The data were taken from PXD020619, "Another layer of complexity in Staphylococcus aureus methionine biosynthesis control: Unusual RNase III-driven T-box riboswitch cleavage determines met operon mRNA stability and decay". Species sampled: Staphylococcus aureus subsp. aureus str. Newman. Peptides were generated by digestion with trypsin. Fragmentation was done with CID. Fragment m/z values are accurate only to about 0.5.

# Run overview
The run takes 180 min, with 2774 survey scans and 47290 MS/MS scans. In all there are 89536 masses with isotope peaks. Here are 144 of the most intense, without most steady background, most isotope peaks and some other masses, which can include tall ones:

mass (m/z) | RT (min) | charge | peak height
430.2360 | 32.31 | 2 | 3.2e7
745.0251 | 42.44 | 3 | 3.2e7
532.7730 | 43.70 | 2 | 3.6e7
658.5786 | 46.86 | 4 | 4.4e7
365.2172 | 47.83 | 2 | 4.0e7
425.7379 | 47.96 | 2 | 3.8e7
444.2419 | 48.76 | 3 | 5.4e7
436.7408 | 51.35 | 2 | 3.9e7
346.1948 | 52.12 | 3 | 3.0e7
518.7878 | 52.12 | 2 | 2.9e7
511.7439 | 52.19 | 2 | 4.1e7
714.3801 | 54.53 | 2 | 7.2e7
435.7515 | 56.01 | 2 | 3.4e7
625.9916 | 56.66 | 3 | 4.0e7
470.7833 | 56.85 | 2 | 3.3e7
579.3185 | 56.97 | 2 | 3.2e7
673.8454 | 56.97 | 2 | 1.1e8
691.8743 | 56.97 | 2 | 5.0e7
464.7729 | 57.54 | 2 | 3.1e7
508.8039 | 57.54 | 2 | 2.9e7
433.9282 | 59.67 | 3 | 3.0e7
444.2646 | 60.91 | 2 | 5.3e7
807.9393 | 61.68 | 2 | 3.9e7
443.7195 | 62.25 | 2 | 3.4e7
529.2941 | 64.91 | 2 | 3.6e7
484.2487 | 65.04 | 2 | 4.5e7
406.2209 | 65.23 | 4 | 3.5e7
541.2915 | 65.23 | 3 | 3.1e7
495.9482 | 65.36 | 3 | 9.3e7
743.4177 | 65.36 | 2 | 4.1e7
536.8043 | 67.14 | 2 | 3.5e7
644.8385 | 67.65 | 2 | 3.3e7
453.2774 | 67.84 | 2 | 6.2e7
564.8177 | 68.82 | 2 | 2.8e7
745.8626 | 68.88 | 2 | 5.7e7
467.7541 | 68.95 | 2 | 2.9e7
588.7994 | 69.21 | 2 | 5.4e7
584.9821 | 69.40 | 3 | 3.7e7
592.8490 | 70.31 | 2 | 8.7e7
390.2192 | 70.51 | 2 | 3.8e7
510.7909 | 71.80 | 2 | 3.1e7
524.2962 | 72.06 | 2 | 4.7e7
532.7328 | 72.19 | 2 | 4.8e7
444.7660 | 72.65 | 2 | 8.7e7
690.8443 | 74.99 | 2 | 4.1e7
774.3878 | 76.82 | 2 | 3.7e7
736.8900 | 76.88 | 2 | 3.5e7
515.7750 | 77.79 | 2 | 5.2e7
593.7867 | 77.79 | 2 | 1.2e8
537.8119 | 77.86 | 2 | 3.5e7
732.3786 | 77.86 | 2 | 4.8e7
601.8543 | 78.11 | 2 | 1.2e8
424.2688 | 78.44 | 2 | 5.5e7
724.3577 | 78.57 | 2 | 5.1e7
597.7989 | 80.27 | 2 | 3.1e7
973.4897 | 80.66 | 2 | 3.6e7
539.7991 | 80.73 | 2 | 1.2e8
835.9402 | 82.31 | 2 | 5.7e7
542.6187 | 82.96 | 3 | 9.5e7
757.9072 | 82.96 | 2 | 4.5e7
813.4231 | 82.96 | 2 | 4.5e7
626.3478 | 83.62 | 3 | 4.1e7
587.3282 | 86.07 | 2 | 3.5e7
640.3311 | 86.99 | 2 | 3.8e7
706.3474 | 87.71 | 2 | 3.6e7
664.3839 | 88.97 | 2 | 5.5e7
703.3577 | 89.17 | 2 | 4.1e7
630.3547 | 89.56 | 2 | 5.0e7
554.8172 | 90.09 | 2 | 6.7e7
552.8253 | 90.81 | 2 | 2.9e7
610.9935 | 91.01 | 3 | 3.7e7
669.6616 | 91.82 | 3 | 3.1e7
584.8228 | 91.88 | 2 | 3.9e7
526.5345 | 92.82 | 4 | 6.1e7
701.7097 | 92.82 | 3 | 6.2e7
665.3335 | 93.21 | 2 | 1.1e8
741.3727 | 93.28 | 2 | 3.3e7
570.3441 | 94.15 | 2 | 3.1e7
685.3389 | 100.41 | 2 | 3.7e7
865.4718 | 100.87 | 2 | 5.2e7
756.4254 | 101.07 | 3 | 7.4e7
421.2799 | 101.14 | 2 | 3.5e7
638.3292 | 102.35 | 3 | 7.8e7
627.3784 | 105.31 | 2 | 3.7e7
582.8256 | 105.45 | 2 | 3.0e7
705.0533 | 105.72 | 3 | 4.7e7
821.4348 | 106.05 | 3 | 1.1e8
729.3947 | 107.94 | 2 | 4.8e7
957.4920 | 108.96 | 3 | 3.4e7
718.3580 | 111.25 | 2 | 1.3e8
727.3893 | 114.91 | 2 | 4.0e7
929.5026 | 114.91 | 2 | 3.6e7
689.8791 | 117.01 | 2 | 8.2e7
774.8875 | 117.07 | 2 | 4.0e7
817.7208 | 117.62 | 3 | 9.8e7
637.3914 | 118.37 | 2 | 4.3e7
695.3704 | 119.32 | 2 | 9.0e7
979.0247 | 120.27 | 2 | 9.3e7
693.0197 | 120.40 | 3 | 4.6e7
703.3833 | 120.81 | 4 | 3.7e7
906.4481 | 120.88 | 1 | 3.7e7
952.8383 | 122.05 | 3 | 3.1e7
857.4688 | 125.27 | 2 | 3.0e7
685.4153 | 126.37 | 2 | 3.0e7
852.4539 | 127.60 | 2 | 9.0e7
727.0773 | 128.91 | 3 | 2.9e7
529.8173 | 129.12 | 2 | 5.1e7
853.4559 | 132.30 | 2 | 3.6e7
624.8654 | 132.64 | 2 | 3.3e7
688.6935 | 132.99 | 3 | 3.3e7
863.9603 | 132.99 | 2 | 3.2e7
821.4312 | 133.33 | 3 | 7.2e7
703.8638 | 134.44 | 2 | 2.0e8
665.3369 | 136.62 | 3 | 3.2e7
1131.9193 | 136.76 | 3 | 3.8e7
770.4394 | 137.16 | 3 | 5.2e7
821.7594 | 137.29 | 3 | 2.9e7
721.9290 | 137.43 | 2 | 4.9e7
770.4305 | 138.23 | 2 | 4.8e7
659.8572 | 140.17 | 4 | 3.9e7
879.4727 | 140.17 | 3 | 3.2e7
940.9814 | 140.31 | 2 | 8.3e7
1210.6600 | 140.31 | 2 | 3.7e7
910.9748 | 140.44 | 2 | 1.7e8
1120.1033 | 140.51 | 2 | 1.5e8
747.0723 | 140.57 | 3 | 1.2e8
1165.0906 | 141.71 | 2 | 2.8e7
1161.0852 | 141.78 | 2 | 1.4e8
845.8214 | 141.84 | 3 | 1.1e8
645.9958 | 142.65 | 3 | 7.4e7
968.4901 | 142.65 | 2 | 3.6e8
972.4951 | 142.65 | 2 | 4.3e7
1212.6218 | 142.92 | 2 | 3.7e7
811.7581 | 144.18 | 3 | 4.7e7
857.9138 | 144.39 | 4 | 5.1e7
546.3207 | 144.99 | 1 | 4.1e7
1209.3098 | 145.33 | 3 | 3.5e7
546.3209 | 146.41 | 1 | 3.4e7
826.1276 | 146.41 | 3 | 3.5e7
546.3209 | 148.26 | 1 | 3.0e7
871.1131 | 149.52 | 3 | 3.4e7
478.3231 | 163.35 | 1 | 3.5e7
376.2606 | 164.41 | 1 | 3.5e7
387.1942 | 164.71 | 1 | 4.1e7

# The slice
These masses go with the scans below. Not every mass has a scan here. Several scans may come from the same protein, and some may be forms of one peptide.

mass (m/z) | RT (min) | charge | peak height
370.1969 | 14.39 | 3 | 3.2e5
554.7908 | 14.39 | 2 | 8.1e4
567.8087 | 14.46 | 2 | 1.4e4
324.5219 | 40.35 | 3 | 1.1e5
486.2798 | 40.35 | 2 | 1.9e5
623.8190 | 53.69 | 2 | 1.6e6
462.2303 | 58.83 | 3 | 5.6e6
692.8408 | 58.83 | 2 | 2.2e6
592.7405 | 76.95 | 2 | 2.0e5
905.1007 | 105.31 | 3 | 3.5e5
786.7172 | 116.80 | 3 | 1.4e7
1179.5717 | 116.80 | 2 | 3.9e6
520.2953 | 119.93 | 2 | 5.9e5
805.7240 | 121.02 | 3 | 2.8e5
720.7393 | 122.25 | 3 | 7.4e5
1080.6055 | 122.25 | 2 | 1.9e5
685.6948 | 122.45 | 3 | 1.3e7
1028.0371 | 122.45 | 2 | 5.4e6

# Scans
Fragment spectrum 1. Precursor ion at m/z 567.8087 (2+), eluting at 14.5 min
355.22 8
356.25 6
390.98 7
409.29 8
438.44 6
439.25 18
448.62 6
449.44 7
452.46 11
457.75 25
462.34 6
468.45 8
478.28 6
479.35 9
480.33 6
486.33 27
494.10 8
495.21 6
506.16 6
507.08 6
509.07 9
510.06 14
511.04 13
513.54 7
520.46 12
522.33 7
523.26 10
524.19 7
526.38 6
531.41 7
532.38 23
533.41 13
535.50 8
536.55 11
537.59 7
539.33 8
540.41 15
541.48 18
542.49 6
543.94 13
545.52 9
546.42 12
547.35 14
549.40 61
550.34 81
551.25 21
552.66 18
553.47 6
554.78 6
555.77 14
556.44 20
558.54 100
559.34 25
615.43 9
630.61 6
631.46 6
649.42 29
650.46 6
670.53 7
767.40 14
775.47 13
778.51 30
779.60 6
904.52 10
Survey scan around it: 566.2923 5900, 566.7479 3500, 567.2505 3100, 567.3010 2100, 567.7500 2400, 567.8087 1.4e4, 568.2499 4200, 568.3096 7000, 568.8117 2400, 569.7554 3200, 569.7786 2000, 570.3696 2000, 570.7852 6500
Peptide: YGK[+8.0142]EEAQK[+8.0142]R[+10.0083]
How sure: 98%
What each peak is:
m/z 449.44: y3
m/z 468.45: b4-H2O
m/z 486.33: b4
m/z 520.46: y4
m/z 558.54: prec-H2O++
m/z 615.43: b5
m/z 631.46: y5-H2O
m/z 649.42: y5
m/z 650.46: y5 iso1
m/z 778.51: y6
m/z 779.60: y6 iso1

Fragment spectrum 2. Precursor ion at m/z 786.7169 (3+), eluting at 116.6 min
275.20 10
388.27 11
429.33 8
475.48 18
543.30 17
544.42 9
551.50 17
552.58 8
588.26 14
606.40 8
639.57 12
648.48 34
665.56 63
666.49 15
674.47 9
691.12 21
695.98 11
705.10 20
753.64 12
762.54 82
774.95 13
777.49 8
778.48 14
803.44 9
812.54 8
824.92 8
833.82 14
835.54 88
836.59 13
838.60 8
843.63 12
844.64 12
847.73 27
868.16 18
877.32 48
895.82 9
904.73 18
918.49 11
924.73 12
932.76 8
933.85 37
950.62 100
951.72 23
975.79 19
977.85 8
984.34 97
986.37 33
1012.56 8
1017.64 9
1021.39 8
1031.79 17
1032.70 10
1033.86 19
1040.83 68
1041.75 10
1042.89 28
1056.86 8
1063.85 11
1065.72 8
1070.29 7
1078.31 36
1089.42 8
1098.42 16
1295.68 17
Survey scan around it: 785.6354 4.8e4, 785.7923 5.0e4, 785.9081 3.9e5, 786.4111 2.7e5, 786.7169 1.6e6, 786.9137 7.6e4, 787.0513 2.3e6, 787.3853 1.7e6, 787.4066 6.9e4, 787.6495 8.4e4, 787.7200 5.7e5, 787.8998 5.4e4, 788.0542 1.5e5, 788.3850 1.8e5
Peptide: YDITIEKDSDDLDGLNYLAGK
How sure: 99%
What each peak is:
m/z 275.20: y3
m/z 388.27: y4
m/z 551.50: y5
m/z 552.58: y5 iso1
m/z 606.40: b5
m/z 639.57: b11-H2O++
m/z 648.48: b11++
m/z 665.56: y6
m/z 666.49: y6 iso1
m/z 691.12: y13++
m/z 695.98: b12-H2O++
m/z 705.10: b12++
m/z 753.64: b13-H2O++
m/z 762.54: b13++
m/z 778.48: y7
m/z 812.54: y15++
m/z 835.54: y8
m/z 836.59: y8 iso1
m/z 838.60: b15-H2O++
m/z 847.73: b15++
m/z 868.16: y16-H2O++
m/z 877.32: y16++
m/z 904.73: b16++
m/z 924.73: y17-H2O++
m/z 933.85: y17++
m/z 950.62: y9
m/z 951.72: y9 iso1
m/z 984.34: y18++
m/z 986.37: b17++
m/z 1031.79: y19-H2O++
m/z 1040.83: y19++
m/z 1042.89: b18++
m/z 1065.72: b9
m/z 1078.31: b19++
m/z 1098.42: y20++
m/z 1295.68: b11

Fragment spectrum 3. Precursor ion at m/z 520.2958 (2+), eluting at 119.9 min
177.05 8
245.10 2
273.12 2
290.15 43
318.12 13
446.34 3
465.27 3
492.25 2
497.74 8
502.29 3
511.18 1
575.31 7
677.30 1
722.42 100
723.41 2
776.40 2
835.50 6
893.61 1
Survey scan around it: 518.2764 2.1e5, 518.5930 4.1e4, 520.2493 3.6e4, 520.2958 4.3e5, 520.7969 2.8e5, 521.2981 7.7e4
Peptide: [+57.0215]-FLFETVVK
How sure: 85%
Could also be: something else (prob. 15%)
What each peak is:
m/z 177.05: a1
m/z 290.15: a2
m/z 318.12: b2
m/z 446.34: y4
m/z 465.27: b3
m/z 575.31: y5
m/z 677.30: b5-H2O
m/z 722.42: y6
m/z 723.41: y6 iso1
m/z 776.40: b6-H2O
m/z 835.50: y7
m/z 893.61: b7

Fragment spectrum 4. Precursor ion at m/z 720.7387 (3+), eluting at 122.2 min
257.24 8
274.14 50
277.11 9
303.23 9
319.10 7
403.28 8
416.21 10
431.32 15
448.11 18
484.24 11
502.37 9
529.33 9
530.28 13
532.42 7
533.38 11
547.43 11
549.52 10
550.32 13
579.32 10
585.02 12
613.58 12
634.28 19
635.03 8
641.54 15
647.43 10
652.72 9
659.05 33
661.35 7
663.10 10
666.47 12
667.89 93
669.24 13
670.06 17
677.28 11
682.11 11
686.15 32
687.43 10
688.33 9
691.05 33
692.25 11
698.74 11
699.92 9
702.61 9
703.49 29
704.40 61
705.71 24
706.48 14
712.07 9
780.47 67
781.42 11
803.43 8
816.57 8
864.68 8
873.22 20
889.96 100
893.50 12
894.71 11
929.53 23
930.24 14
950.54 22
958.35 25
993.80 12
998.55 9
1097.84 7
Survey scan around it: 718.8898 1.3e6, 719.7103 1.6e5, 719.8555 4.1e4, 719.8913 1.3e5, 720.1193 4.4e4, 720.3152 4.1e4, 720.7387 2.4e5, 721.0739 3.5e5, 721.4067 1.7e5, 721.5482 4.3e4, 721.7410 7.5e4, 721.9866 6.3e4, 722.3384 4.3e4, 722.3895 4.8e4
Peptide: IKENSDVLVVIGIGGSYLGAR
How sure: 99%
What each peak is:
m/z 303.23: y3
m/z 416.21: y4
m/z 532.42: y11++
m/z 549.52: b10++
m/z 579.32: y5
m/z 634.28: b12++
m/z 666.47: y6
m/z 682.11: b13-H2O++
m/z 687.43: b6
m/z 691.05: b13++
m/z 780.47: y8
m/z 781.42: y8 iso1
m/z 873.22: b17++
m/z 893.50: y9
m/z 929.53: b18++
m/z 950.54: y10
m/z 958.35: b19++
m/z 993.80: b20++
m/z 998.55: b9
m/z 1097.84: b10

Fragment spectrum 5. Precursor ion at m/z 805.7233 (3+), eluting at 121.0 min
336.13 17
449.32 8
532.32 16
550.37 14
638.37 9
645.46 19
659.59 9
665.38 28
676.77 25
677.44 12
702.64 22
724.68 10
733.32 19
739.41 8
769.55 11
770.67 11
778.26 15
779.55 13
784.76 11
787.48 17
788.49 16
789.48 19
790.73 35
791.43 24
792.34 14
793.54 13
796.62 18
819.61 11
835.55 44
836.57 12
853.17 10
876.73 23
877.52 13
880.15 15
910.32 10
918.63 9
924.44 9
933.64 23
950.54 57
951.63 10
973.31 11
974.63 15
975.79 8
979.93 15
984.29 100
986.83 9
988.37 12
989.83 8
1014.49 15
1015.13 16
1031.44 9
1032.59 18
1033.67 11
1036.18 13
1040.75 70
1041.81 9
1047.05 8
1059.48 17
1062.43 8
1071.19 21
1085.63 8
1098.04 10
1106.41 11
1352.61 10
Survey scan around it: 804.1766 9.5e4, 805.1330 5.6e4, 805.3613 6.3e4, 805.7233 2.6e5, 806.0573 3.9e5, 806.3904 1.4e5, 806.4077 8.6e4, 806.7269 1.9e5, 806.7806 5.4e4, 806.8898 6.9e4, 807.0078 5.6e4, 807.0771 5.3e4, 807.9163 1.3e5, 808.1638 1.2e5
Compared with scan 2, this peptide measures about 57.02 Da heavier. Shared peaks include scan 2's y6, y8, y9, y17++, y18++ and y19++. Shifted by that mass, divided by the ion's charge: scan 2's b11 to 1352.61, b11++ to 676.77, b12++ to 733.32, b13++ to 790.73, b17++ to 1014.49.
Peptide: [+57.0215]-YDITIEKDSDDLDGLNYLAGK
How sure: 70%
Could also be: something else (prob. 30%)
What each peak is:
m/z 336.13: b2
m/z 449.32: b3
m/z 532.32: y10++ or b4-H2O
m/z 550.37: b4
m/z 665.38: y6
m/z 676.77: b11++
m/z 733.32: b12++
m/z 739.41: y14-H2O++
m/z 790.73: b13++
m/z 819.61: b14++
m/z 835.55: y8
m/z 836.57: y8 iso1
m/z 933.64: y17++
m/z 950.54: y9
m/z 951.63: y9 iso1
m/z 984.29: y18++
m/z 1014.49: b17++
m/z 1040.75: y19++
m/z 1071.19: b18++
m/z 1352.61: b11

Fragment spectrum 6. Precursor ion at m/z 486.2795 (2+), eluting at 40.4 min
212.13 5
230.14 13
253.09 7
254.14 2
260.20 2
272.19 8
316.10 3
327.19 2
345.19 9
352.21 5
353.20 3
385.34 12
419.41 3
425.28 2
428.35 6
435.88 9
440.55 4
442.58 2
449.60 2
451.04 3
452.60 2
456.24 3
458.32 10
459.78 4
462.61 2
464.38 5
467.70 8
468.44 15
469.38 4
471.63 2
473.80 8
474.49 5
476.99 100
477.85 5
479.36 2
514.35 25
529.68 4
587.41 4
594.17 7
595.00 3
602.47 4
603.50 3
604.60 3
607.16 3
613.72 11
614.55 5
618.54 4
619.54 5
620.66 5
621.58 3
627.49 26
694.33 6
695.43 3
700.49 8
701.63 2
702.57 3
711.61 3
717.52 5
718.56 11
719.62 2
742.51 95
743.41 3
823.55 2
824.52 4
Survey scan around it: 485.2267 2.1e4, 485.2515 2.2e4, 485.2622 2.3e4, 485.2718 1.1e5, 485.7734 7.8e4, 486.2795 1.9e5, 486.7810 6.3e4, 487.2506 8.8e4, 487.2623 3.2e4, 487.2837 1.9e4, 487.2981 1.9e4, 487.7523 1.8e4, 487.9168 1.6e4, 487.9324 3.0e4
Peptide: TKDIEIPR
How sure: 99%
What each peak is:
m/z 212.13: b2-H2O
m/z 230.14: b2
m/z 272.19: y2
m/z 327.19: b3-H2O
m/z 345.19: b3
m/z 385.34: y3
m/z 435.88: y7++
m/z 458.32: b4
m/z 476.99: prec-H2O++
m/z 514.35: y4
m/z 587.41: b5
m/z 627.49: y5
m/z 700.49: b6
m/z 701.63: b6 iso1
m/z 742.51: y6
m/z 743.41: y6 iso1

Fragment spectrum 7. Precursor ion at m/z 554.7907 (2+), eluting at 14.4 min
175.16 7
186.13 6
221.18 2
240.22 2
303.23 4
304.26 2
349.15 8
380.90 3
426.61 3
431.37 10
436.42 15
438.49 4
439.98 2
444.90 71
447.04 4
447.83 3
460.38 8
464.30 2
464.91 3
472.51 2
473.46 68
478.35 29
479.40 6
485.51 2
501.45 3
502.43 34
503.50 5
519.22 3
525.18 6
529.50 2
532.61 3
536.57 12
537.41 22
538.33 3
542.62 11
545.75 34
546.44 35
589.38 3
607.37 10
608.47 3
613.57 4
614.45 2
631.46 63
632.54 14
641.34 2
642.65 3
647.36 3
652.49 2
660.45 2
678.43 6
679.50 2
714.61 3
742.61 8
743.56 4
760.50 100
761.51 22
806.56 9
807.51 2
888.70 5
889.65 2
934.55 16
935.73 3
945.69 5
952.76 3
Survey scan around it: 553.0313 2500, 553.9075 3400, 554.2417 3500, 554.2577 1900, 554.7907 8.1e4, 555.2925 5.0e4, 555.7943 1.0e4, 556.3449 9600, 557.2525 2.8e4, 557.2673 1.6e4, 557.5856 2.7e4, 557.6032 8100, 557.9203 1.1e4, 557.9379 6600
Peptide: YGKEEAQKR
How sure: 99%
What each peak is:
m/z 175.16: y1
m/z 221.18: b2
m/z 303.23: y2
m/z 349.15: b3
m/z 380.90: y6++
m/z 431.37: y3
m/z 444.90: y7++
m/z 460.38: b4-H2O
m/z 473.46: y8++
m/z 478.35: b4
m/z 479.40: b4 iso1
m/z 502.43: y4
m/z 503.50: y4 iso1
m/z 545.75: prec-H2O++
m/z 589.38: b5-H2O
m/z 607.37: b5
m/z 608.47: b5 iso1
m/z 631.46: y5
m/z 632.54: y5 iso1
m/z 660.45: b6-H2O
m/z 678.43: b6
m/z 679.50: b6 iso1
m/z 760.50: y6
m/z 761.51: y6 iso1
m/z 806.56: b7
m/z 807.51: b7 iso1
m/z 888.70: y7
m/z 889.65: y7 iso1
m/z 934.55: b8
m/z 935.73: b8 iso1
m/z 945.69: y8

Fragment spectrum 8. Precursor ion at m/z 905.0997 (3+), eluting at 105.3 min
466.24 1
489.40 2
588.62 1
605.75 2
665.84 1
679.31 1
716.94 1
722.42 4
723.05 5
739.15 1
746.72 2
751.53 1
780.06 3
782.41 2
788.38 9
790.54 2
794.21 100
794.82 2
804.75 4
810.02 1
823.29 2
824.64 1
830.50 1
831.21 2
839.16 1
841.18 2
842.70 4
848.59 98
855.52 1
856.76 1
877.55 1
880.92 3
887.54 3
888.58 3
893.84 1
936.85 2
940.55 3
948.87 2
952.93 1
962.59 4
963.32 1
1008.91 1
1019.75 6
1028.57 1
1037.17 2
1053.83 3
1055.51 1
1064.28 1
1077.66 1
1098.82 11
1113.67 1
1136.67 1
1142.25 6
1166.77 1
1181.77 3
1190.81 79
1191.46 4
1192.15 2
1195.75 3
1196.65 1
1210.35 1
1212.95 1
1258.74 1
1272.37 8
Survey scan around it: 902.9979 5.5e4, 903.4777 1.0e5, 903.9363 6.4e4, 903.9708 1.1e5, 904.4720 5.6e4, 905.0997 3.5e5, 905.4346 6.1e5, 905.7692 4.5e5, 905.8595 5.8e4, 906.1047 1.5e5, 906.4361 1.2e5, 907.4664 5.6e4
Peptide: GIYPSSANYTTDLH[+57.0215]SLGQYVQEGR
How sure: 70%
Could also be: something else (prob. 30%)
What each peak is:
m/z 722.42: y12++
m/z 780.06: y13++
m/z 788.38: y21-H2O+++ or y21-NH3+++
m/z 790.54: b8
m/z 794.21: y21+++
m/z 848.59: y22+++
m/z 962.59: y16++
m/z 1019.75: y17++
m/z 1098.82: y19++
m/z 1142.25: y20++
m/z 1190.81: y21++
m/z 1272.37: y22++

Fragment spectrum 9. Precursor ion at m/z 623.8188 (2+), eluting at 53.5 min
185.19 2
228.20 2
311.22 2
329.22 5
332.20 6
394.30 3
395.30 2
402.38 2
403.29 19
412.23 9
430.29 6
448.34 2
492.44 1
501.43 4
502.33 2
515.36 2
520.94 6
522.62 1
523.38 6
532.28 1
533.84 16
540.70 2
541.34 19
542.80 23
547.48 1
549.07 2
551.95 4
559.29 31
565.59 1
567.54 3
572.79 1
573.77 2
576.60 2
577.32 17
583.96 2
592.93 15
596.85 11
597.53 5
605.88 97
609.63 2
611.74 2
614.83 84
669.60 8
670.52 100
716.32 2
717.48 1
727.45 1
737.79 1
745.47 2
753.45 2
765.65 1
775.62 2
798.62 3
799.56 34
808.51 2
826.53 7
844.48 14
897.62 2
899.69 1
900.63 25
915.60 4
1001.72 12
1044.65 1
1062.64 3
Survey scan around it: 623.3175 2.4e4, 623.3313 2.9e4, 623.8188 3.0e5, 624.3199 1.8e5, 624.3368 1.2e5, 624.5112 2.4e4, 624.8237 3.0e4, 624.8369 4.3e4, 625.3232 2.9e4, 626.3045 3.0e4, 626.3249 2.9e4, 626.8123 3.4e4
Peptide: SGTTTEPAVAFR[+10.0083]
How sure: 99%
What each peak is:
m/z 185.19: y1
m/z 329.22: b4-H2O
m/z 332.20: y2
m/z 403.29: y3
m/z 430.29: b5-H2O
m/z 448.34: b5
m/z 501.43: y9++
m/z 542.80: y10-H2O++
m/z 551.95: y10++
m/z 559.29: b6-H2O
m/z 577.32: b6
m/z 614.83: prec-H2O++
m/z 670.52: y6
m/z 745.47: b8
m/z 799.56: y7
m/z 826.53: b9-H2O
m/z 844.48: b9
m/z 897.62: b10-H2O
m/z 900.63: y8
m/z 915.60: b10
m/z 1001.72: y9
m/z 1062.64: b11

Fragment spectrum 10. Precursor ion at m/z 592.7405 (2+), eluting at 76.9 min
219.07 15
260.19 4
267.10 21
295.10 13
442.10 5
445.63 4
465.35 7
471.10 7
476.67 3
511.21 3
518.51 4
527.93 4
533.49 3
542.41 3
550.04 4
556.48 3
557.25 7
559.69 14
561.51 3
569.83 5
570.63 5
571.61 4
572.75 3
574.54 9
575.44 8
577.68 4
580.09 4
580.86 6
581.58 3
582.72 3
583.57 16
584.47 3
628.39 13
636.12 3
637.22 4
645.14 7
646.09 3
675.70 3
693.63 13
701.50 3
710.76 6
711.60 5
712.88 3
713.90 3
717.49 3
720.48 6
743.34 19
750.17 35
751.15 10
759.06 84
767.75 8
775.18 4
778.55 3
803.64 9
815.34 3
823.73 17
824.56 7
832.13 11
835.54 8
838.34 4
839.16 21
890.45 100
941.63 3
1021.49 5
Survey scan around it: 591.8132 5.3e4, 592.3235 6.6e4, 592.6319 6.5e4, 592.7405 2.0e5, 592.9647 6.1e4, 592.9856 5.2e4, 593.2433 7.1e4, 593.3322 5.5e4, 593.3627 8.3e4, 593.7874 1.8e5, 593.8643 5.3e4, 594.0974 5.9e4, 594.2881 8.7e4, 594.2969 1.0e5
Peptide: YMFDYSAC[+57.0215]K
How sure: 99%
What each peak is:
m/z 267.10: a2
m/z 295.10: b2
m/z 465.35: y4
m/z 511.21: y8++
m/z 557.25: b4
m/z 583.57: prec-H2O++
m/z 628.39: y5
m/z 743.34: y6
m/z 890.45: y7
m/z 1021.49: y8

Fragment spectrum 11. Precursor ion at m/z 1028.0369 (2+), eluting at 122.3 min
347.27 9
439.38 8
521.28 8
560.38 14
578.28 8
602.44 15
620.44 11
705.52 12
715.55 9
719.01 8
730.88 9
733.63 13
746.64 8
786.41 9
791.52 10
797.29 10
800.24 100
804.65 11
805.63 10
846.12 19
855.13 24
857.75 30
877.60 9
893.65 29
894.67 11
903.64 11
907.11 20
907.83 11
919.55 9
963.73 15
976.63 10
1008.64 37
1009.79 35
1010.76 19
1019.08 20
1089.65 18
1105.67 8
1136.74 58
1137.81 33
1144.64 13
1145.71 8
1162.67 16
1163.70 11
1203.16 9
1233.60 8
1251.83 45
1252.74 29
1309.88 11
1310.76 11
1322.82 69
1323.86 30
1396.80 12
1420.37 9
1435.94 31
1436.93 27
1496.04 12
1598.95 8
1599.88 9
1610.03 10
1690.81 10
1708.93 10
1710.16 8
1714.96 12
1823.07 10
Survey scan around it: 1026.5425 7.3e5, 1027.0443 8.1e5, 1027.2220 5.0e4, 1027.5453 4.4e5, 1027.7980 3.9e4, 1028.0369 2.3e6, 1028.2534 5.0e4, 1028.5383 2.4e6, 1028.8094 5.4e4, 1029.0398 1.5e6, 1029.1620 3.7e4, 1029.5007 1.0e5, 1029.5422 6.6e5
Peptide: ELVDYLADKDFSVNVISK
How sure: 99%
What each peak is:
m/z 347.27: y3
m/z 439.38: b4-H2O
m/z 560.38: y5
m/z 602.44: b5-H2O
m/z 620.44: b5
m/z 705.52: a6
m/z 715.55: b6-H2O
m/z 733.63: b6
m/z 746.64: y7
m/z 800.24: y14++
m/z 804.65: b7
m/z 855.13: b15++
m/z 857.75: y15++
m/z 893.65: y8
m/z 894.67: y8 iso1
m/z 907.11: y16++
m/z 919.55: b8
m/z 963.73: y17++
m/z 1008.64: y9
m/z 1019.08: prec-H2O++
m/z 1136.74: y10
m/z 1137.81: y10 iso1
m/z 1144.64: b10-H2O
m/z 1162.67: b10
m/z 1163.70: b10 iso1
m/z 1251.83: y11
m/z 1252.74: y11 iso1
m/z 1309.88: b11
m/z 1310.76: b11 iso1
m/z 1322.82: y12
m/z 1323.86: y12 iso1
m/z 1396.80: b12
m/z 1435.94: y13
m/z 1436.93: y13 iso1
m/z 1598.95: y14
m/z 1599.88: y14 iso1
m/z 1610.03: b14
m/z 1708.93: b15

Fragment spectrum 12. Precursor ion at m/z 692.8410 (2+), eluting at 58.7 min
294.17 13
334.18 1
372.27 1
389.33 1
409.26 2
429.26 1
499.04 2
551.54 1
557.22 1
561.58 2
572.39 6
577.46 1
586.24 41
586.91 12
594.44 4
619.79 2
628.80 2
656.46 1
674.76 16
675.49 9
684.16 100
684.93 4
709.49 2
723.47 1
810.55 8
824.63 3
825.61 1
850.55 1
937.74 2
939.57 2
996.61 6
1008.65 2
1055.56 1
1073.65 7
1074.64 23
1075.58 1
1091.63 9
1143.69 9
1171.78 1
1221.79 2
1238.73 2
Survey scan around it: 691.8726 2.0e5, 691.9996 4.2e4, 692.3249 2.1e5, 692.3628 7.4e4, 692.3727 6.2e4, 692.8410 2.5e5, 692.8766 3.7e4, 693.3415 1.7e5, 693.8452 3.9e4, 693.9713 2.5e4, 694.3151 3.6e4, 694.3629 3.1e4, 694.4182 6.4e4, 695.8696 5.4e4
Peptide: QLFGESEGKDFK
How sure: 99%
What each peak is:
m/z 294.17: y2
m/z 409.26: y3
m/z 572.39: y10++
m/z 594.44: y5
m/z 684.16: prec-H2O++
m/z 810.55: y7
m/z 996.61: y9
m/z 1073.65: b10-H2O
m/z 1074.64: b10-NH3
m/z 1075.58: b10-NH3 iso1
m/z 1091.63: b10
m/z 1143.69: y10

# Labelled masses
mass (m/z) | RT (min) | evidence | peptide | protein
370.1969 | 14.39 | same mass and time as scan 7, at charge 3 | YGKEEAQKR | pgi
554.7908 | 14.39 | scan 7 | YGKEEAQKR | pgi
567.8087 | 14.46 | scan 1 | YGK[+8.0142]EEAQK[+8.0142]R[+10.0083] | pgi
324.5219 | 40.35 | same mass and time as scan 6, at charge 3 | TKDIEIPR | rimP
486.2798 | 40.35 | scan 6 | TKDIEIPR | rimP
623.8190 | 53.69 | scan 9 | SGTTTEPAVAFR[+10.0083] | pgi
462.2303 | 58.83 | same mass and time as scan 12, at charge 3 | QLFGESEGKDFK | pgi
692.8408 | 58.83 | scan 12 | QLFGESEGKDFK | pgi
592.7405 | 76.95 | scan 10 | YMFDYSAC[+57.0215]K | Uncharacterized protein (A0A0H3KJ09)
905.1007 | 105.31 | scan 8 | GIYPSSANYTTDLH[+57.0215]SLGQYVQEGR (uncertain) | pgi, if the peptide is right
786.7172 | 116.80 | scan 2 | YDITIEKDSDDLDGLNYLAGK | pgi
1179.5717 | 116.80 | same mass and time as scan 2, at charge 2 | YDITIEKDSDDLDGLNYLAGK | pgi
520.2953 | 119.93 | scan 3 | [+57.0215]-FLFETVVK | pgi
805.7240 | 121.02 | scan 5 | [+57.0215]-YDITIEKDSDDLDGLNYLAGK (uncertain) | pgi, if the peptide is right
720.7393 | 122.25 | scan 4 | IKENSDVLVVIGIGGSYLGAR | pgi
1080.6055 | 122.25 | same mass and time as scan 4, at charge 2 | IKENSDVLVVIGIGGSYLGAR | pgi
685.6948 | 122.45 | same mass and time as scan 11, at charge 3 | ELVDYLADKDFSVNVISK | pgi
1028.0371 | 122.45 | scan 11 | ELVDYLADKDFSVNVISK | pgi

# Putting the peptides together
- Scans 1, 2, 3, 4, 7, 9, 11 and 12: 7 peptides of Glucose-6-phosphate isomerase (pgi, A6QFH3). These scans cover residues 69-89, 122-151, 161-169, 281-292, 318-325 and 331-351 of its 443 residues. Scans 5 and 8 may belong here too.